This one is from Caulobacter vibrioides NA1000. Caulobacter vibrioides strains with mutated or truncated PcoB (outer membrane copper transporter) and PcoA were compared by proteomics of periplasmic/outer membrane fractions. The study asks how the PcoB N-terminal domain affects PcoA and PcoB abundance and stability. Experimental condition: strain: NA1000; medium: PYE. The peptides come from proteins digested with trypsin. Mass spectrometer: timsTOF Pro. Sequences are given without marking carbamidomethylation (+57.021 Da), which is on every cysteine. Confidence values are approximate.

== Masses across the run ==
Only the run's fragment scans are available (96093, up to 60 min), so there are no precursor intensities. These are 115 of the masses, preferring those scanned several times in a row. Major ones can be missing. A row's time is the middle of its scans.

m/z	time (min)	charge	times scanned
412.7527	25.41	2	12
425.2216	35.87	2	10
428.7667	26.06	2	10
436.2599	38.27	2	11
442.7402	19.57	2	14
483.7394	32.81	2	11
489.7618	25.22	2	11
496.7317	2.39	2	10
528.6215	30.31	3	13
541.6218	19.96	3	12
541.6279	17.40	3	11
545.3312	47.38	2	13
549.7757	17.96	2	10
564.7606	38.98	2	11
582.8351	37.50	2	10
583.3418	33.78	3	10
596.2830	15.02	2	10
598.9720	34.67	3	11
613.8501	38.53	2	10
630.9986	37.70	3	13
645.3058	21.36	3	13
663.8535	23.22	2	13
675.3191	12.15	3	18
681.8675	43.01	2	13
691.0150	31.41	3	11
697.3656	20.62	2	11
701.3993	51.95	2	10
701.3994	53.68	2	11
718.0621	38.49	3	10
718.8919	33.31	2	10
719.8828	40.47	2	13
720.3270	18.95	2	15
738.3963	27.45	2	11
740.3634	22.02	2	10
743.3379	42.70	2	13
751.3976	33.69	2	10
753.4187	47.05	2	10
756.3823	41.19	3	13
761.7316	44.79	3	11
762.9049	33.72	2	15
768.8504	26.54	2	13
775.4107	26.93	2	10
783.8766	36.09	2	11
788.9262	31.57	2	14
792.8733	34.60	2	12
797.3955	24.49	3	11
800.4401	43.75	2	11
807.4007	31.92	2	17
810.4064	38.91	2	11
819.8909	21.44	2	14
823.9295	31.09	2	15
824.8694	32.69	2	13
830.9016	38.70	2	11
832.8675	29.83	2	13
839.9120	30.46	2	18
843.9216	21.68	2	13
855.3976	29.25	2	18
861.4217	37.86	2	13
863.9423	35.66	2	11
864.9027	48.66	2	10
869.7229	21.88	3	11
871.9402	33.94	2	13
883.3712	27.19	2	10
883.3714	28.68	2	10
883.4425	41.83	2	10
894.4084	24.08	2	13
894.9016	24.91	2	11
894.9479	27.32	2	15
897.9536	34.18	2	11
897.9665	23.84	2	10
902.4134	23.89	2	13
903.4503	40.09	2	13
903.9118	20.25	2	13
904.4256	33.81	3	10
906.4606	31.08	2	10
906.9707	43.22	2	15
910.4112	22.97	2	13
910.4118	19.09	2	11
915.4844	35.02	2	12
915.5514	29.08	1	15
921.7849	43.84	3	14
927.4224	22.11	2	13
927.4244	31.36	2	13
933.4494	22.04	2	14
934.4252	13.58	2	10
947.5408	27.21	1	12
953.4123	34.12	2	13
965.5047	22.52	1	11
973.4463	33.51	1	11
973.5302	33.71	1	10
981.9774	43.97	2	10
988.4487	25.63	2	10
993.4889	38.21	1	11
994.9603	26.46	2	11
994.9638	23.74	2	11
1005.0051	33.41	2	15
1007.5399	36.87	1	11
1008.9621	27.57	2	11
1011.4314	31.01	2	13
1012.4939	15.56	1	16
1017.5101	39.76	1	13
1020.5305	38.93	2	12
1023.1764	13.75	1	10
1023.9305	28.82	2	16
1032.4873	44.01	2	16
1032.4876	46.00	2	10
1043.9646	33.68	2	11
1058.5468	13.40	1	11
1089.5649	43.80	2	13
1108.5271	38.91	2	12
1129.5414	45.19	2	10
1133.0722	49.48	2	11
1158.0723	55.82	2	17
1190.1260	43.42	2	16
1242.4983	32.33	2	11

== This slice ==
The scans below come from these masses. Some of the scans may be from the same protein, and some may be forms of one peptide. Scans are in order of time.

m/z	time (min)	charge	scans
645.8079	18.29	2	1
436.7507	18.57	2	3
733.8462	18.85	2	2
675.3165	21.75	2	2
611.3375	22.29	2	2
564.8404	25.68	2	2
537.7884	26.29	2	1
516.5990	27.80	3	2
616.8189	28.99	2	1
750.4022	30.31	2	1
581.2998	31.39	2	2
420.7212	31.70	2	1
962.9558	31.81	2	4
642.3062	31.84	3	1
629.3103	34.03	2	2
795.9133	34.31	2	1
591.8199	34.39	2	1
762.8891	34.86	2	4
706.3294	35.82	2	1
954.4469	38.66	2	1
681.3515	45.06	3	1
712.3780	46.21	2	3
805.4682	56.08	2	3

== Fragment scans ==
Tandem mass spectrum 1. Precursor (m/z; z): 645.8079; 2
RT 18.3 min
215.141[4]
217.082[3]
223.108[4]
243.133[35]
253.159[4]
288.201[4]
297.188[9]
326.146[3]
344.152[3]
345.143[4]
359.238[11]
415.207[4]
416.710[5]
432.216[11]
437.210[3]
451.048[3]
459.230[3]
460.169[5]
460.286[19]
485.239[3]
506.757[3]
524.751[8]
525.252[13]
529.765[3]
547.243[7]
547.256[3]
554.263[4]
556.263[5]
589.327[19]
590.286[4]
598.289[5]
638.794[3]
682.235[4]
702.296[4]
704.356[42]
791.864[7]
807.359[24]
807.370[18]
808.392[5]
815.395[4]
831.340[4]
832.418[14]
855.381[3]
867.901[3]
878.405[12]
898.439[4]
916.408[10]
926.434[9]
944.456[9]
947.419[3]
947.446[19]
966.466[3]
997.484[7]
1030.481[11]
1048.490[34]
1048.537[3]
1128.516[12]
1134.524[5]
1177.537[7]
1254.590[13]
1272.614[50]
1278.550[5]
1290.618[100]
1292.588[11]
Candidate: LETDQDETAIR
Confidence in the match: fairly confident, 90%
Source protein: Chemotaxis protein CheA (cheAI, A0A0H3C5E9)
Interpreted peaks: {"a2": 215.141, "b2": 243.133, "y2": 288.201, "TDQ internal": 345.143, "y3": 359.238, "y7²⁺": 416.710, "TDQD internal": 460.169, "y4": 460.286, "y9²⁺": 524.751, "y5": 589.327, "b6": 702.296, "y6": 704.356, "y7-NH3": 815.395, "b7": 831.340, "y7": 832.418, "y8": 947.446, "y9-H2O": 1030.481, "y9": 1048.490, "y10": 1177.537, "prec": 1290.618}
Probable second peptide in the scan: NAPAKPNDYSAYPDAEGR, charge 3, m/z 645.97; its peaks: y5 547.243, y7 807.359, b8 808.392, y8 878.405, b12 1292.588

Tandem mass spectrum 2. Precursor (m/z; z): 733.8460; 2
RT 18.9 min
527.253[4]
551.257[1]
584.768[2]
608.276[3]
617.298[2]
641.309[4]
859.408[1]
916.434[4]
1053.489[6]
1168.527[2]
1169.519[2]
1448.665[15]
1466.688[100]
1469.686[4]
Candidate: NAIDHGLESPEER
Confidence in the match: confident, 99%
Source protein: Chemotaxis protein CheA (cheAI, A0A0H3C5E9)
Interpreted peaks: {"y9²⁺": 527.253, "b5": 551.257, "y10²⁺": 584.768, "b6": 608.276, "y5": 617.298, "y11²⁺": 641.309, "y7": 859.408, "y8": 916.434, "y9": 1053.489, "y10": 1168.527, "prec": 1466.688}

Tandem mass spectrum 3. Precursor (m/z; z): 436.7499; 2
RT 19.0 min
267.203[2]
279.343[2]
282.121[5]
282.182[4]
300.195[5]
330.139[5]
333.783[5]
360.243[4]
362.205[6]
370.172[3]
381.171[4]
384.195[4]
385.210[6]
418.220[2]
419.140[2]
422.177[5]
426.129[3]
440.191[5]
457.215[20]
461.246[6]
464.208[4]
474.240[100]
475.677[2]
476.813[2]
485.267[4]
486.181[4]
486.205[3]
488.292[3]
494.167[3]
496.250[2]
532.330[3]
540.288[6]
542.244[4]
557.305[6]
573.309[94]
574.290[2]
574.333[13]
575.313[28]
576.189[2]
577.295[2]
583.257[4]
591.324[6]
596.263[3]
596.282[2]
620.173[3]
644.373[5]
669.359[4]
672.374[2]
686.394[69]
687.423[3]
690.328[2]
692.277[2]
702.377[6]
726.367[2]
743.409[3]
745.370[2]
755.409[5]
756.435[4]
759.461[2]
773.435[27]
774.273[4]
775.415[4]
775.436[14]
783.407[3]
Candidate: VSLVGNAGR
Confidence in the match: confident, 99%
Source protein: Quinone oxidoreductase (CCNA_01640, A0A0H3C737)
Interpreted peaks: {"b3-H2O": 282.182, "b3": 300.195, "y5-NH3": 457.215, "y5": 474.240, "y6": 573.309, "y7-NH3": 669.359, "y7": 686.394, "y8-H2O": 755.409, "y8": 773.435}

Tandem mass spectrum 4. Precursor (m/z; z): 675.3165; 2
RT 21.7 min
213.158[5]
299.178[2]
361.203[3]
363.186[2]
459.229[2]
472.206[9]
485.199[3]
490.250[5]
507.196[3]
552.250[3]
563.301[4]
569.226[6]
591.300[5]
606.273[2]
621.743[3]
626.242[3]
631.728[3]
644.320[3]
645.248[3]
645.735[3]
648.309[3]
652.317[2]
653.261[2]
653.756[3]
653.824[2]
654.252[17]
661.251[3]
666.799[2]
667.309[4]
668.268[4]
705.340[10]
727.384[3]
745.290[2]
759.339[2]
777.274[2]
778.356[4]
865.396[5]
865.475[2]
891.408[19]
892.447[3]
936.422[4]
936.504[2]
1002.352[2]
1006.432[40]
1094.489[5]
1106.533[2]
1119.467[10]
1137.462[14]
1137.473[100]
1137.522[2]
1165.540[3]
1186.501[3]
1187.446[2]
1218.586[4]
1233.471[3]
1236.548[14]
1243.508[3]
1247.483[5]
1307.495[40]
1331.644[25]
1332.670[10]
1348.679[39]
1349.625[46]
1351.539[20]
Candidate: LVMDGENTEVDK
Confidence in the match: confident, 99%
Source protein: Chemotaxis protein CheA (cheAI, A0A0H3C5E9)
Interpreted peaks: {"b2": 213.158, "y3": 361.203, "b4": 459.229, "y4": 490.250, "y5": 591.300, "prec-NH3²⁺": 666.799, "y6": 705.340, "b7": 759.339, "y8": 891.408, "y9": 1006.432, "y10-H2O": 1119.467, "y10": 1137.473, "b11-NH3": 1186.501, "y11": 1236.548, "prec": 1349.625}

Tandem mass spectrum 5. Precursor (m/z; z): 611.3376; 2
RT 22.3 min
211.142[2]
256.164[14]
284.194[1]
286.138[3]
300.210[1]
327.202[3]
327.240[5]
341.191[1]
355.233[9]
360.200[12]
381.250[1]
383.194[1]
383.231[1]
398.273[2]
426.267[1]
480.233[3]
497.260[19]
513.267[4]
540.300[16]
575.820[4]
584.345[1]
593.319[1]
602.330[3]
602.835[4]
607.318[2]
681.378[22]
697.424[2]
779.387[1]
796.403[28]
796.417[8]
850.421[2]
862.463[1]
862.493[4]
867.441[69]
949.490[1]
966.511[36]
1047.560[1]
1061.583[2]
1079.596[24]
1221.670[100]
Candidate: AALVADAIHGQR
Confidence in the match: confident, 99%
Source protein: Chemotaxis protein CheA (cheAI, A0A0H3C5E9)
Interpreted peaks: {"b3": 256.164, "ALV internal": 284.194, "VAD internal": 286.138, "a4": 327.240, "y6²⁺": 341.191, "b4": 355.233, "y3": 360.200, "a5": 398.273, "b5": 426.267, "y4-NH3": 480.233, "y4": 497.260, "y10²⁺": 540.300, "y11²⁺": 575.820, "y5-NH3": 593.319, "prec-H2O²⁺": 602.330, "prec-NH3²⁺": 602.835, "y6": 681.378, "y7-NH3": 779.387, "y7": 796.403, "y8-NH3": 850.421, "b9": 862.493, "y8": 867.441, "y9-NH3": 949.490, "y9": 966.511, "b11": 1047.560, "y10-H2O": 1061.583, "y10": 1079.596, "prec": 1221.670}

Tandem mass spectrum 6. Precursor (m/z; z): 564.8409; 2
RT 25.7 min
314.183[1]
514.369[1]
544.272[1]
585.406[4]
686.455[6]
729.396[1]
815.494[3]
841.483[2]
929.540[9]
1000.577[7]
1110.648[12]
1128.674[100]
Candidate: KANETALLLR
Confidence in the match: confident, 99%
Source protein: Chemotaxis protein CheA (cheAI, A0A0H3C5E9)
Interpreted peaks: {"b3": 314.183, "y4": 514.369, "b5": 544.272, "y5": 585.406, "y6": 686.455, "y7": 815.494, "b8": 841.483, "y8": 929.540, "y9": 1000.577, "prec": 1128.674}

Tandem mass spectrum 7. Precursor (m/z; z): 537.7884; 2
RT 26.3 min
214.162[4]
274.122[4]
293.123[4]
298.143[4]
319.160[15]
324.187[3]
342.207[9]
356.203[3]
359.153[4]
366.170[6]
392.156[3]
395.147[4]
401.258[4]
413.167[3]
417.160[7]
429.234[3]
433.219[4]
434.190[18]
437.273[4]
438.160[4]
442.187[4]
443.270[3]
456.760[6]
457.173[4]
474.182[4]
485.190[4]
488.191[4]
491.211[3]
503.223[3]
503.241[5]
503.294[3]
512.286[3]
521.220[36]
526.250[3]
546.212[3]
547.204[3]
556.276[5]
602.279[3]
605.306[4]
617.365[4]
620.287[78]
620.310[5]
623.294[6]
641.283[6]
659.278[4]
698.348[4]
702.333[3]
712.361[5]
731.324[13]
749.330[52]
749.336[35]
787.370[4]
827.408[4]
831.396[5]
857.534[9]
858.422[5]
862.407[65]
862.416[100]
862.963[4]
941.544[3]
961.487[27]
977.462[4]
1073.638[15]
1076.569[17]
Candidate: IVIEVSDDGK
Confidence in the match: confident, 99%
Source protein: Chemotaxis protein CheA (cheAI, A0A0H3C5E9)
Interpreted peaks: {"y3": 319.160, "y7-H2O²⁺": 366.170, "y4-NH3": 417.160, "IEVS internal": 429.234, "y4": 434.190, "b4-H2O": 437.273, "y5": 521.220, "y6-H2O": 602.279, "y6": 620.287, "y7-H2O": 731.324, "y7": 749.330, "y8": 862.416, "y9": 961.487}

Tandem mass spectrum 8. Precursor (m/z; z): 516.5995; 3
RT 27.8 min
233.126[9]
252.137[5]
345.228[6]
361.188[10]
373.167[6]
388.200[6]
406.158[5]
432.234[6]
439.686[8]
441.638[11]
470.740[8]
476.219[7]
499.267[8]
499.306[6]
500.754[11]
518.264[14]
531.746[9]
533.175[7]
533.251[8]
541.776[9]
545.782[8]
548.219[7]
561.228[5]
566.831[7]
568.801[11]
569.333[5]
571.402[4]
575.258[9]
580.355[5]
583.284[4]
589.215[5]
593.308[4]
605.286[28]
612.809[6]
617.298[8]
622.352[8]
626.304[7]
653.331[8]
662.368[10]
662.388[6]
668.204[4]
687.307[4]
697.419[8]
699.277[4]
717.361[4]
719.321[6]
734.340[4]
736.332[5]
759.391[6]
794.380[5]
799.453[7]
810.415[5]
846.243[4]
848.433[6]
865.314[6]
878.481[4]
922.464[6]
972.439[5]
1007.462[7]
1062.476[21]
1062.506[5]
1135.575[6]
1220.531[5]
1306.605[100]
Candidate: LKPFGMDHGINYR
Confidence in the match: fairly confident, 90%
Source protein: Quinone oxidoreductase (CCNA_01640, A0A0H3C737)
Interpreted peaks: {"y9²⁺": 531.746, "PFGMD internal": 548.219, "y10²⁺": 605.286, "y6": 759.391, "y9": 1062.476, "y11": 1306.605}

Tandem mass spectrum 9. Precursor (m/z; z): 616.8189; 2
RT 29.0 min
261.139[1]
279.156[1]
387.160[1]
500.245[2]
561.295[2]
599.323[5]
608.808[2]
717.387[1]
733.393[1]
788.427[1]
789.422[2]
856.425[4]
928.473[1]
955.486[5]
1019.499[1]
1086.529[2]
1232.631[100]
Candidate: RDDLVEQVMK
Confidence in the match: confident, 99%
Source protein: Quinone oxidoreductase (CCNA_01640, A0A0H3C737)
Interpreted peaks: {"b3": 387.160, "b4": 500.245, "b5": 599.323, "y6": 733.393, "b7": 856.425, "b8": 955.486, "b9": 1086.529, "prec": 1232.631}

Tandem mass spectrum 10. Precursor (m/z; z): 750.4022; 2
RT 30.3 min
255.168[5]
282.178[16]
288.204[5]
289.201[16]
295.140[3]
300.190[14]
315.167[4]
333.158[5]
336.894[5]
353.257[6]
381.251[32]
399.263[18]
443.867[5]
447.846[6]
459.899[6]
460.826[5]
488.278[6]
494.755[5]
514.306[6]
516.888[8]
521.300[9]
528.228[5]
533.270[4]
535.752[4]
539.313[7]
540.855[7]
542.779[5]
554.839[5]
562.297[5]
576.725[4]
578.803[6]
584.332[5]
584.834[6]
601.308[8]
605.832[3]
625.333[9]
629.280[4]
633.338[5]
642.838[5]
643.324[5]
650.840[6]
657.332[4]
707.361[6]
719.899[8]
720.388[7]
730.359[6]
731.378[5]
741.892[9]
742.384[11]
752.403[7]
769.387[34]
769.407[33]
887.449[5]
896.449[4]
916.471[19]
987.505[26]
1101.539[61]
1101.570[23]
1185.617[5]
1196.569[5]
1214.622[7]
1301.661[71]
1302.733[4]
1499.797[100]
Candidate: VVTVNAFGSHAELR
Confidence in the match: confident, 99%
Source protein: Quinone oxidoreductase (CCNA_01640, A0A0H3C737)
Interpreted peaks: {"b3-H2O": 282.178, "y2": 288.204, "b3": 300.190, "TVN internal": 315.167, "b4-H2O": 381.251, "b4": 399.263, "y4": 488.278, "b11-H2O²⁺": 533.270, "b6": 584.332, "y5": 625.333, "prec-NH3²⁺": 741.892, "y7": 769.387, "y8": 916.471, "y9": 987.505, "y10": 1101.539, "y12": 1301.661, "prec": 1499.797}

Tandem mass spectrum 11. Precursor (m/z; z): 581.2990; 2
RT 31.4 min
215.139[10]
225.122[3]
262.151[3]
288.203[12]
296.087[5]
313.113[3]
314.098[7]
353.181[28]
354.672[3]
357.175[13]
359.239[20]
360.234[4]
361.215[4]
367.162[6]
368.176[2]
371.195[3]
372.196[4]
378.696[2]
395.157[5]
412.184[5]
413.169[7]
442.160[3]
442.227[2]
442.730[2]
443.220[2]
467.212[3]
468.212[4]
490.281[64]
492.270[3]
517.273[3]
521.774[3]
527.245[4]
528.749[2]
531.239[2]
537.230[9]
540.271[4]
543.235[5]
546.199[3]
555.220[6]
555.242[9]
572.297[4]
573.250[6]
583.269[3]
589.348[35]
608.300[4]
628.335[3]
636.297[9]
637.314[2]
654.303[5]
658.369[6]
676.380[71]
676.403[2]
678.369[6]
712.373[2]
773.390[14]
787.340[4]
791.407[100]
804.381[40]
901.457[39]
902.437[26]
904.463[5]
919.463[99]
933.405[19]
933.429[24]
Candidate: EIQDSVMAIR
Confidence in the match: confident, 99%
Source protein: Chemotaxis protein CheA (cheAI, A0A0H3C5E9)
Interpreted peaks: {"a2": 215.139, "b2-H2O": 225.122, "y2": 288.203, "b3-H2O": 353.181, "IQD internal": 357.175, "y3": 359.239, "b3": 371.195, "b4-H2O": 468.212, "y4": 490.281, "b5-H2O": 555.242, "prec-H2O²⁺": 572.297, "b5": 573.250, "y5": 589.348, "b6-H2O": 654.303, "y6-H2O": 658.369, "y6": 676.380, "y7-H2O": 773.390, "y7": 791.407, "y8-H2O": 901.457, "y8-NH3": 902.437, "y8": 919.463}

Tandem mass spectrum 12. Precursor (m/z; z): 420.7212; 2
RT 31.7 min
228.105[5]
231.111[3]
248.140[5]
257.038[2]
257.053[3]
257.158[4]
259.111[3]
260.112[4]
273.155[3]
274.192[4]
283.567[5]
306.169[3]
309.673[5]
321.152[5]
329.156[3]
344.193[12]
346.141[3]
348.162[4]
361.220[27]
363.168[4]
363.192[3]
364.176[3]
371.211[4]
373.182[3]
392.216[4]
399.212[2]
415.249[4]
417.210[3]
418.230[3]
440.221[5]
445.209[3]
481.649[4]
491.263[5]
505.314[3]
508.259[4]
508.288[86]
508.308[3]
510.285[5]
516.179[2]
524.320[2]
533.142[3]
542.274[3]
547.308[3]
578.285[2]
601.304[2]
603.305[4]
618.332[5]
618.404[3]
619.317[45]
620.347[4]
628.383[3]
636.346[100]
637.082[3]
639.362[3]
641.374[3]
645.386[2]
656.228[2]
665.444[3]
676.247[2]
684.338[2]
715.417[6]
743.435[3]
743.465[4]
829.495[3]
Candidate: GFQFSVR
Confidence in the match: confident, 99%
Source protein: Alkanesulfonate monooxygenase (CCNA_01227, A0A0H3C8Y1)
Interpreted peaks: {"y2-NH3": 257.158, "y2": 274.192, "y5-H2O²⁺": 309.673, "y3-NH3": 344.193, "y3": 361.220, "QFS internal": 363.168, "y6²⁺": 392.216, "y4-NH3": 491.263, "y4": 508.288, "y5-H2O": 618.332, "y5-NH3": 619.317, "y5": 636.346}

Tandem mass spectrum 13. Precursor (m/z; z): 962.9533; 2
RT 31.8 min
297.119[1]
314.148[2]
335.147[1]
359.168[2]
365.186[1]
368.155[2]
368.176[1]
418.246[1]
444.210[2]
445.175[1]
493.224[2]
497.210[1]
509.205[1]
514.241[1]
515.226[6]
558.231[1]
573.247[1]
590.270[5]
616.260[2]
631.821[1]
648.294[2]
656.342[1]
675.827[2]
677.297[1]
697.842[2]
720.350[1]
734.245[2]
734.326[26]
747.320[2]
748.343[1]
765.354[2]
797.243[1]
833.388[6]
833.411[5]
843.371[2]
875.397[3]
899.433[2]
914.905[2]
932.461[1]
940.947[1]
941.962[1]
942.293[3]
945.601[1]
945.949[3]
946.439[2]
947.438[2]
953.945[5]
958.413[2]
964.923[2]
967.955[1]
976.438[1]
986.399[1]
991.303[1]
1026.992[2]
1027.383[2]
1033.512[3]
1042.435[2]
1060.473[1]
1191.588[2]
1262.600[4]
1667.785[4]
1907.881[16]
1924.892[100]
Candidate: QQGAFMTQTVVGSPASCR
Confidence in the match: confident, 99%
Source protein: Alkanesulfonate monooxygenase (CCNA_01227, A0A0H3C8Y1)
Interpreted peaks: {"b3-NH3": 297.119, "b3": 314.148, "y2": 335.147, "b4-NH3": 368.155, "y4": 493.224, "b5-H2O": 514.241, "b5-NH3": 515.226, "y5-NH3": 573.247, "y5": 590.270, "y12²⁺": 631.821, "y6": 677.297, "y7": 734.326, "b7-NH3": 747.320, "y8": 833.388, "y9": 932.461, "prec-H2O²⁺": 953.945, "b9-NH3": 976.438, "y10": 1033.512, "b11": 1191.588, "y12": 1262.600, "prec": 1924.892}

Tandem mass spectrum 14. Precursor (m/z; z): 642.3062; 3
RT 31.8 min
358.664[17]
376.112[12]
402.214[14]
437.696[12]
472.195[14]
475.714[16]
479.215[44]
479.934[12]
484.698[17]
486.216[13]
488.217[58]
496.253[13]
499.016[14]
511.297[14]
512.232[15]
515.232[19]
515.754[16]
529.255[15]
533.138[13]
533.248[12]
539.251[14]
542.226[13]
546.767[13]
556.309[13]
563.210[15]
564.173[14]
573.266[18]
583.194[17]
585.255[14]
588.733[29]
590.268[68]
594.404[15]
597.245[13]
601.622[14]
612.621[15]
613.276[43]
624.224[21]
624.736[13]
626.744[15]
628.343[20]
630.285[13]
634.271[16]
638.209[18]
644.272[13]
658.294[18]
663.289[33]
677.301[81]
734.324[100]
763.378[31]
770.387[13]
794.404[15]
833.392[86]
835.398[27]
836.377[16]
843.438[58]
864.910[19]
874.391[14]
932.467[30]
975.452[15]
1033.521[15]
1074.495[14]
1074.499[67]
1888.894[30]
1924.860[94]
The same neutral mass as scan 13, at another charge and at about the same time. The peaks in common include that scan's y5, y6, y7, y8, y9 and y10.
Candidate: QQGAFMTQTVVGSPASCR
Confidence in the match: fairly confident, 90%
Source protein: Alkanesulfonate monooxygenase (CCNA_01227, A0A0H3C8Y1)
Interpreted peaks: {"y7-H2O²⁺": 358.664, "b5-NH3": 515.232, "y5": 590.268, "b6": 663.289, "y6": 677.301, "y7": 734.324, "y8": 833.392, "b8-H2O": 874.391, "y9": 932.467, "b9-H2O": 975.452, "y10": 1033.521, "b10-H2O": 1074.499}

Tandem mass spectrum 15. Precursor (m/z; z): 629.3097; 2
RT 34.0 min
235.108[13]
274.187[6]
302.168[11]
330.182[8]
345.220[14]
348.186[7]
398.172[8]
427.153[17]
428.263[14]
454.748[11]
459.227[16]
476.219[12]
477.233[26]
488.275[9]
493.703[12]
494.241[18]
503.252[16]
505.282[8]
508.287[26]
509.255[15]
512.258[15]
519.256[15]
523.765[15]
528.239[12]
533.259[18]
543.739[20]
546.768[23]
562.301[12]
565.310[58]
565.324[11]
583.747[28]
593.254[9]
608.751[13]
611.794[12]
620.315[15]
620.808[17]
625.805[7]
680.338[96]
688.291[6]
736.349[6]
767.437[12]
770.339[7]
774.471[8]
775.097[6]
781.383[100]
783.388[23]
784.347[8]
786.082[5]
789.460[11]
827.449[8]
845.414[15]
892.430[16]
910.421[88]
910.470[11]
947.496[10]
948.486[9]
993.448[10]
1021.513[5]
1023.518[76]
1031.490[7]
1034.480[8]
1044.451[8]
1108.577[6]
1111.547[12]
Candidate: FSLETDGYAVR
Confidence in the match: confident, 99%
Source protein: Hypoxia negative feedback regulator FixT (fixT, A0A0H3C7T7)
Interpreted peaks: {"b2": 235.108, "y2": 274.187, "b3-H2O": 330.182, "y3": 345.220, "b3": 348.186, "b4-H2O": 459.227, "b4": 477.233, "y9-H2O²⁺": 503.252, "y4": 508.287, "y9²⁺": 512.258, "y10-H2O²⁺": 546.768, "y5": 565.310, "y6": 680.338, "y7": 781.383, "y8": 910.421, "y9": 1023.518}

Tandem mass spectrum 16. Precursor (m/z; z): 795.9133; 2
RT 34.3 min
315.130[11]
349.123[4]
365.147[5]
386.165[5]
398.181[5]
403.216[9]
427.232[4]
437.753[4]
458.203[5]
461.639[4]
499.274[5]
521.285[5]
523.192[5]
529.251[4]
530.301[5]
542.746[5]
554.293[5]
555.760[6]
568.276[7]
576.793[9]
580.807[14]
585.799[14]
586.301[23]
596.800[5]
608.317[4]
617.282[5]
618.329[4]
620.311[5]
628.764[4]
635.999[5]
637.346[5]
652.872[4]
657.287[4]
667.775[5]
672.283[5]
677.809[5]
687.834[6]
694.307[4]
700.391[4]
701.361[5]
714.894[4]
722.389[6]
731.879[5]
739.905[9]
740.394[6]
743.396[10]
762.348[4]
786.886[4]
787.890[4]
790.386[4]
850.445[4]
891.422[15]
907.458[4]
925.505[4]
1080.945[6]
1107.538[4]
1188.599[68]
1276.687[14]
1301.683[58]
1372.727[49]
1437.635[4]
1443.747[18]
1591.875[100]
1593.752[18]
Candidate: EGGAPRPPEPSLIAAE
Confidence in the match: fairly confident, 90%
Source protein: Chemotaxis protein CheA (cheAI, A0A0H3C5E9)
Interpreted peaks: {"b4": 315.130, "y4": 403.216, "b11-H2O²⁺": 529.251, "b6": 568.276, "b12-H2O²⁺": 585.799, "b12-NH3²⁺": 586.301, "y7": 700.391, "b15²⁺": 722.389, "b9": 891.422, "b12": 1188.599, "y12": 1276.687, "b13": 1301.683, "b14": 1372.727, "b15": 1443.747}

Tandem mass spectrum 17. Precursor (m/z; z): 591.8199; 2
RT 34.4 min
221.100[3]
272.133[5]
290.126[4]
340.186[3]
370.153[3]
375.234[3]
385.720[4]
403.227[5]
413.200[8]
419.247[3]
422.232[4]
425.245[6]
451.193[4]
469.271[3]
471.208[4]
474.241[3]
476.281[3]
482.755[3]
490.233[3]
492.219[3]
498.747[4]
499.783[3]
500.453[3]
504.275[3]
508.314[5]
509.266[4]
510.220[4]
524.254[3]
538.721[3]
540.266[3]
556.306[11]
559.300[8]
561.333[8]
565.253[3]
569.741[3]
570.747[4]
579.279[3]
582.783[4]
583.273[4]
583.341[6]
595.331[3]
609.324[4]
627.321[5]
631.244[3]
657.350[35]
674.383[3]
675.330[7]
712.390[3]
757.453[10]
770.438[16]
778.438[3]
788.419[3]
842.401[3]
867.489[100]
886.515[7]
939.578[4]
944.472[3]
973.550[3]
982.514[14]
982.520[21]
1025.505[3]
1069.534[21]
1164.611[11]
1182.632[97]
Candidate: LSDPITHMLR
Confidence in the match: confident, 99%
Source protein: Chemotaxis protein CheA (cheAI, A0A0H3C5E9)
Interpreted peaks: {"THM internal": 370.153, "y6²⁺": 385.720, "b4": 413.200, "y3": 419.247, "y7-H2O²⁺": 425.245, "y8-H2O²⁺": 482.755, "y4": 556.306, "b6-H2O": 609.324, "y5": 657.350, "y6": 770.438, "y7": 867.489, "y8": 982.514, "y9": 1069.534, "prec": 1182.632}

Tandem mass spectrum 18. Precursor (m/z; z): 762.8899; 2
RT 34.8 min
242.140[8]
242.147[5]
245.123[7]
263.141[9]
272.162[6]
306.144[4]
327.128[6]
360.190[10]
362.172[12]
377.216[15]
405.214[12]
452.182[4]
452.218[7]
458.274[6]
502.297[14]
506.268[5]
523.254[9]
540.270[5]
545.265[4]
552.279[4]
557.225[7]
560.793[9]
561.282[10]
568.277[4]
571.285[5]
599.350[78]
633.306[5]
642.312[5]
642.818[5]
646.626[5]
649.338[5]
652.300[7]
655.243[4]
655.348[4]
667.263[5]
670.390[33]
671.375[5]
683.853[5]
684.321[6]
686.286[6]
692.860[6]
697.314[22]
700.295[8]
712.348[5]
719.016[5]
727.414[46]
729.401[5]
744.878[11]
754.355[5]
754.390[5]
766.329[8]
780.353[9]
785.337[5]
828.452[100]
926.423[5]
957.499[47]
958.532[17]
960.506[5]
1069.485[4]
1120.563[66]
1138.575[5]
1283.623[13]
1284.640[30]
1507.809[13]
Candidate: AAVYYETGAPDVLR
Confidence in the match: confident, 99%
Source protein: Quinone oxidoreductase (CCNA_01640, A0A0H3C737)
Interpreted peaks: {"b3": 242.147, "VY internal": 263.141, "a4": 377.216, "b4": 405.214, "y4": 502.297, "y10-NH3²⁺": 552.279, "YYET internal": 557.225, "y10²⁺": 560.793, "b5": 568.277, "y5": 599.350, "y11-H2O²⁺": 633.306, "y11²⁺": 642.312, "y11²⁺+i": 642.818, "y6": 670.390, "b6": 697.314, "y7": 727.414, "b7-H2O": 780.353, "y8": 828.452, "b9": 926.423, "y9": 957.499, "y10": 1120.563, "y11": 1283.623}

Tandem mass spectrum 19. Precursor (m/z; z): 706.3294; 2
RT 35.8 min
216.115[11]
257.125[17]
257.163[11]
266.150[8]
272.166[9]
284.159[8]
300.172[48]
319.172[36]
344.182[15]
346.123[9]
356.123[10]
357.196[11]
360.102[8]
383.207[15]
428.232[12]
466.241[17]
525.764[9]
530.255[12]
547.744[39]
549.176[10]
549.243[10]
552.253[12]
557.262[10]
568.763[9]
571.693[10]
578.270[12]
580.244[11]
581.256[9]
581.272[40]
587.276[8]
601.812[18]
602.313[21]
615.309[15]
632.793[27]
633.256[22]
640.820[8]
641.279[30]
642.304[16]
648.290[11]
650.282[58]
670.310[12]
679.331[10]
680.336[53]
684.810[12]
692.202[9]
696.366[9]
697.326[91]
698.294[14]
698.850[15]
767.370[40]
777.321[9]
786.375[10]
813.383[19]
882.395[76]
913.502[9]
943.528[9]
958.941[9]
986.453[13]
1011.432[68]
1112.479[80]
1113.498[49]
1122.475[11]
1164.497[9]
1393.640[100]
Candidate: LWTEDSVDFSGR
Confidence in the match: confident, 99%
Source protein: Alkanesulfonate monooxygenase (CCNA_01227, A0A0H3C8Y1)
Interpreted peaks: {"b2": 300.172, "y3": 319.172, "TED internal": 346.123, "b3-H2O": 383.207, "y4": 466.241, "b4": 530.255, "y10-H2O²⁺": 547.744, "y5": 581.272, "y11-NH3²⁺": 641.279, "y6": 680.336, "prec-H2O²⁺": 697.326, "y7": 767.370, "b7-H2O": 813.383, "y8": 882.395, "y9": 1011.432, "y10": 1112.479}

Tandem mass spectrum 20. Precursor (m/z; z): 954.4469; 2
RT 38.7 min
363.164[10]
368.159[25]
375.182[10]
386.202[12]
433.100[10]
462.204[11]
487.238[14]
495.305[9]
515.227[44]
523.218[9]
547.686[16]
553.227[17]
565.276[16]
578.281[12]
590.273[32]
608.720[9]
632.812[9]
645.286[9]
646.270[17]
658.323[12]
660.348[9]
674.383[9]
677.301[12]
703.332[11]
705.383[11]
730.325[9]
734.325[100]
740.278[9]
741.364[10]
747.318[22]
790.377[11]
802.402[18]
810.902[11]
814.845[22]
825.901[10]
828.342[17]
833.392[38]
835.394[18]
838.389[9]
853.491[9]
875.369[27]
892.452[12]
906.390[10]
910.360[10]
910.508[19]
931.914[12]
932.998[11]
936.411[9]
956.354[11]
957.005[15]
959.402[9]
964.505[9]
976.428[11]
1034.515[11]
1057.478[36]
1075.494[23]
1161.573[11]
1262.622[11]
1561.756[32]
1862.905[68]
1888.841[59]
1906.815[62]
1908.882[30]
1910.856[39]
Against scan 13, the neutral mass is about 17.01 Da lighter. Shared peaks include scan 13's y5, y6, y7, y8 and y12.
Candidate: (pyro)-QQGAFMTQTVVGSPASCR
Confidence in the match: fairly confident, 90%
Source protein: Alkanesulfonate monooxygenase (CCNA_01227, A0A0H3C8Y1)
Interpreted peaks: {"b4": 368.159, "MTQT internal": 462.204, "b5": 515.227, "y5": 590.273, "b6": 646.270, "y6": 677.301, "y7": 734.325, "b7": 747.318, "y16-H2O²⁺": 825.901, "y8": 833.392, "b8": 875.369, "b9-NH3": 959.402, "b9": 976.428, "b10-H2O": 1057.478, "b10": 1075.494, "y11": 1161.573, "y12": 1262.622}

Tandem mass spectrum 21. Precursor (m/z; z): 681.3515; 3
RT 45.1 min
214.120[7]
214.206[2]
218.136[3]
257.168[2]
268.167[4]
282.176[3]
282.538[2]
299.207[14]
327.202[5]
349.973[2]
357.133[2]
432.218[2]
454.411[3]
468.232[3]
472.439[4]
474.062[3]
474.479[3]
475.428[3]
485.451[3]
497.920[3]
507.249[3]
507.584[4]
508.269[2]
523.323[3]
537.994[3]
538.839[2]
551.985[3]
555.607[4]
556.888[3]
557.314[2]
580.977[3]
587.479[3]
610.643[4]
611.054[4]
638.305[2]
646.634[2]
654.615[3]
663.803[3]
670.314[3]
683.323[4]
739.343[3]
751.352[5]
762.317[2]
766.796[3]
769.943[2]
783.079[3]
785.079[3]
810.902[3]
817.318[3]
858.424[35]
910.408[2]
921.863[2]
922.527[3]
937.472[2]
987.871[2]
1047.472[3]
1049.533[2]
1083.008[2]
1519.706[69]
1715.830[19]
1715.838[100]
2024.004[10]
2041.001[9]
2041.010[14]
Candidate: AAAIPVPFGTAHECLFGAGR
Confidence in the match: tentative, 60%
Source protein: Quinone oxidoreductase (CCNA_01640, A0A0H3C737), if the peptide is right
Interpreted peaks: {"b3": 214.120, "a4": 299.207, "b4": 327.202, "b6": 523.323, "y14-H2O²⁺": 751.352, "y16²⁺": 858.424, "y14": 1519.706, "y16": 1715.830}

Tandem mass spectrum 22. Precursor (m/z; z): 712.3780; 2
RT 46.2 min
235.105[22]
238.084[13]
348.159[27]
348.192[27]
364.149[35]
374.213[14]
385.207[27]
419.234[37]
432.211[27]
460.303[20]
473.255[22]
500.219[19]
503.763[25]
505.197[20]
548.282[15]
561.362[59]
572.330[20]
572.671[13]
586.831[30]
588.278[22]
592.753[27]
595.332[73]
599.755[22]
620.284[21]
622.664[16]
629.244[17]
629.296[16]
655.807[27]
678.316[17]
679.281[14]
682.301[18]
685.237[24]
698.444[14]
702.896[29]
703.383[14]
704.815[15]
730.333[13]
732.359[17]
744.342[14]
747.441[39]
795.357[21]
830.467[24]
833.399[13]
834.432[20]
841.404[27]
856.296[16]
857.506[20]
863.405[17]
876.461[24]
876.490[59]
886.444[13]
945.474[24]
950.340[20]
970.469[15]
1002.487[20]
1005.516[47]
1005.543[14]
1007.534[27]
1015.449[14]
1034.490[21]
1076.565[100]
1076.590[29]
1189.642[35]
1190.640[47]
Candidate: YALAEEWTTIVK
Confidence in the match: confident, 99%
Source protein: Alkanesulfonate monooxygenase (CCNA_01227, A0A0H3C8Y1)
Interpreted peaks: {"b2": 235.105, "b3": 348.192, "ALAE internal": 385.207, "b4": 419.234, "b5": 548.282, "y5": 561.362, "y10²⁺": 595.332, "prec-H2O²⁺": 703.383, "y6": 747.441, "b7": 863.405, "y7": 876.490, "y8": 1005.516, "y9": 1076.565, "y10": 1189.642, "y10+i": 1190.640}

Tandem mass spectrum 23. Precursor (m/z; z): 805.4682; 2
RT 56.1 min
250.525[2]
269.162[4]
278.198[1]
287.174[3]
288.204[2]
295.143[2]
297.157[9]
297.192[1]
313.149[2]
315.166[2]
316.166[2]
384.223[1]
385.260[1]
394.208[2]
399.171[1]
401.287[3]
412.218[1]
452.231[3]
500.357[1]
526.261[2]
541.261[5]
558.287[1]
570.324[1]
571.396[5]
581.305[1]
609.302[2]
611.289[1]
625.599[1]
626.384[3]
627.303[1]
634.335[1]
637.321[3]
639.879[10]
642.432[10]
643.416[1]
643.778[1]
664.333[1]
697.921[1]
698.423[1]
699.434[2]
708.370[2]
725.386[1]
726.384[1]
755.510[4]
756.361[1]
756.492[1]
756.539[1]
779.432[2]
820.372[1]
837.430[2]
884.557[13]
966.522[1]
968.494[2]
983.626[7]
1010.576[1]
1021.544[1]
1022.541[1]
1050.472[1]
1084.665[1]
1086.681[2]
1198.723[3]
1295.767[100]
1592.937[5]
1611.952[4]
Candidate: AGSVPNTVELAAVLLR
Confidence in the match: confident, 99%
Source protein: Chemotaxis protein CheA (cheAI, A0A0H3C5E9)
Interpreted peaks: {"y2": 288.204, "b4-H2O": 297.157, "PNT internal": 313.149, "b4": 315.166, "a5": 384.223, "b5-H2O": 394.208, "y3": 401.287, "b5": 412.218, "y4": 500.357, "b6": 526.261, "PNTVE internal": 541.261, "y5": 571.396, "b7-H2O": 609.302, "b7": 627.303, "y12-NH3²⁺": 639.879, "y6": 642.432, "y13²⁺": 697.921, "y13²⁺+i": 698.423, "b8-H2O": 708.370, "b8": 726.384, "y7": 755.510, "y8": 884.557, "b10": 968.494, "y9": 983.626, "b11-H2O": 1021.544, "b11-H2O+i": 1022.541, "y10": 1084.665, "y11": 1198.723, "y12": 1295.767}

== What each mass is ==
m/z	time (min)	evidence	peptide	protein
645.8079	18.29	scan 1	LETDQDETAIR	cheAI
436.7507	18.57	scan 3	VSLVGNAGR	Quinone oxidoreductase (A0A0H3C737)
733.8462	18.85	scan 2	NAIDHGLESPEER	cheAI
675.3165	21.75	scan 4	LVMDGENTEVDK	cheAI
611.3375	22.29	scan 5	AALVADAIHGQR	cheAI
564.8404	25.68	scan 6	KANETALLLR	cheAI
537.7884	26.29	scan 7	IVIEVSDDGK	cheAI
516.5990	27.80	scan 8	LKPFGMDHGINYR	Quinone oxidoreductase (A0A0H3C737)
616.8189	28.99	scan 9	RDDLVEQVMK	Quinone oxidoreductase (A0A0H3C737)
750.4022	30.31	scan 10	VVTVNAFGSHAELR	Quinone oxidoreductase (A0A0H3C737)
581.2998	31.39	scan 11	EIQDSVMAIR	cheAI
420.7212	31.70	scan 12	GFQFSVR	Alkanesulfonate monooxygenase (A0A0H3C8Y1)
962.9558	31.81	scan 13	QQGAFMTQTVVGSPASCR	Alkanesulfonate monooxygenase (A0A0H3C8Y1)
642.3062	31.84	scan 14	QQGAFMTQTVVGSPASCR	Alkanesulfonate monooxygenase (A0A0H3C8Y1)
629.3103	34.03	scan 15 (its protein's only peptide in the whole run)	FSLETDGYAVR	fixT (rests on one peptide)
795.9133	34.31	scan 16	EGGAPRPPEPSLIAAE	cheAI
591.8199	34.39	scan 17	LSDPITHMLR	cheAI
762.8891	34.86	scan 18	AAVYYETGAPDVLR	Quinone oxidoreductase (A0A0H3C737)
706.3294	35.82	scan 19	LWTEDSVDFSGR	Alkanesulfonate monooxygenase (A0A0H3C8Y1)
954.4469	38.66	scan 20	(pyro)-QQGAFMTQTVVGSPASCR	Alkanesulfonate monooxygenase (A0A0H3C8Y1)
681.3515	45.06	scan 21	AAAIPVPFGTAHECLFGAGR (uncertain)	Quinone oxidoreductase (A0A0H3C737), if the peptide is right
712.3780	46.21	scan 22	YALAEEWTTIVK	Alkanesulfonate monooxygenase (A0A0H3C8Y1)
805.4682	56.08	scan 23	AGSVPNTVELAAVLLR	cheAI

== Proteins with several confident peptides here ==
- Scans 1, 2, 4, 5, 6, 7, 11, 16, 17 and 23: 10 peptides of Chemotaxis protein CheA (cheAI, A0A0H3C5E9). These scans cover residues 77-92, 205-214, 250-260, 414-423, 451-462, 468-490, 512-521, 692-703 and 747-762 of its 762 residues.
- Scans 3, 8, 9, 10 and 18: 5 peptides of Quinone oxidoreductase (CCNA_01640, A0A0H3C737). These scans cover residues 3-16, 83-96, 178-200 and 232-240 of its 320 residues. Scan 21 may belong here too.
- Scans 12, 13, 14, 19, 20 and 22: 4 peptides of Alkanesulfonate monooxygenase (CCNA_01227, A0A0H3C8Y1). These scans cover residues 150-161, 163-174, 204-210 and 296-313 of its 355 residues.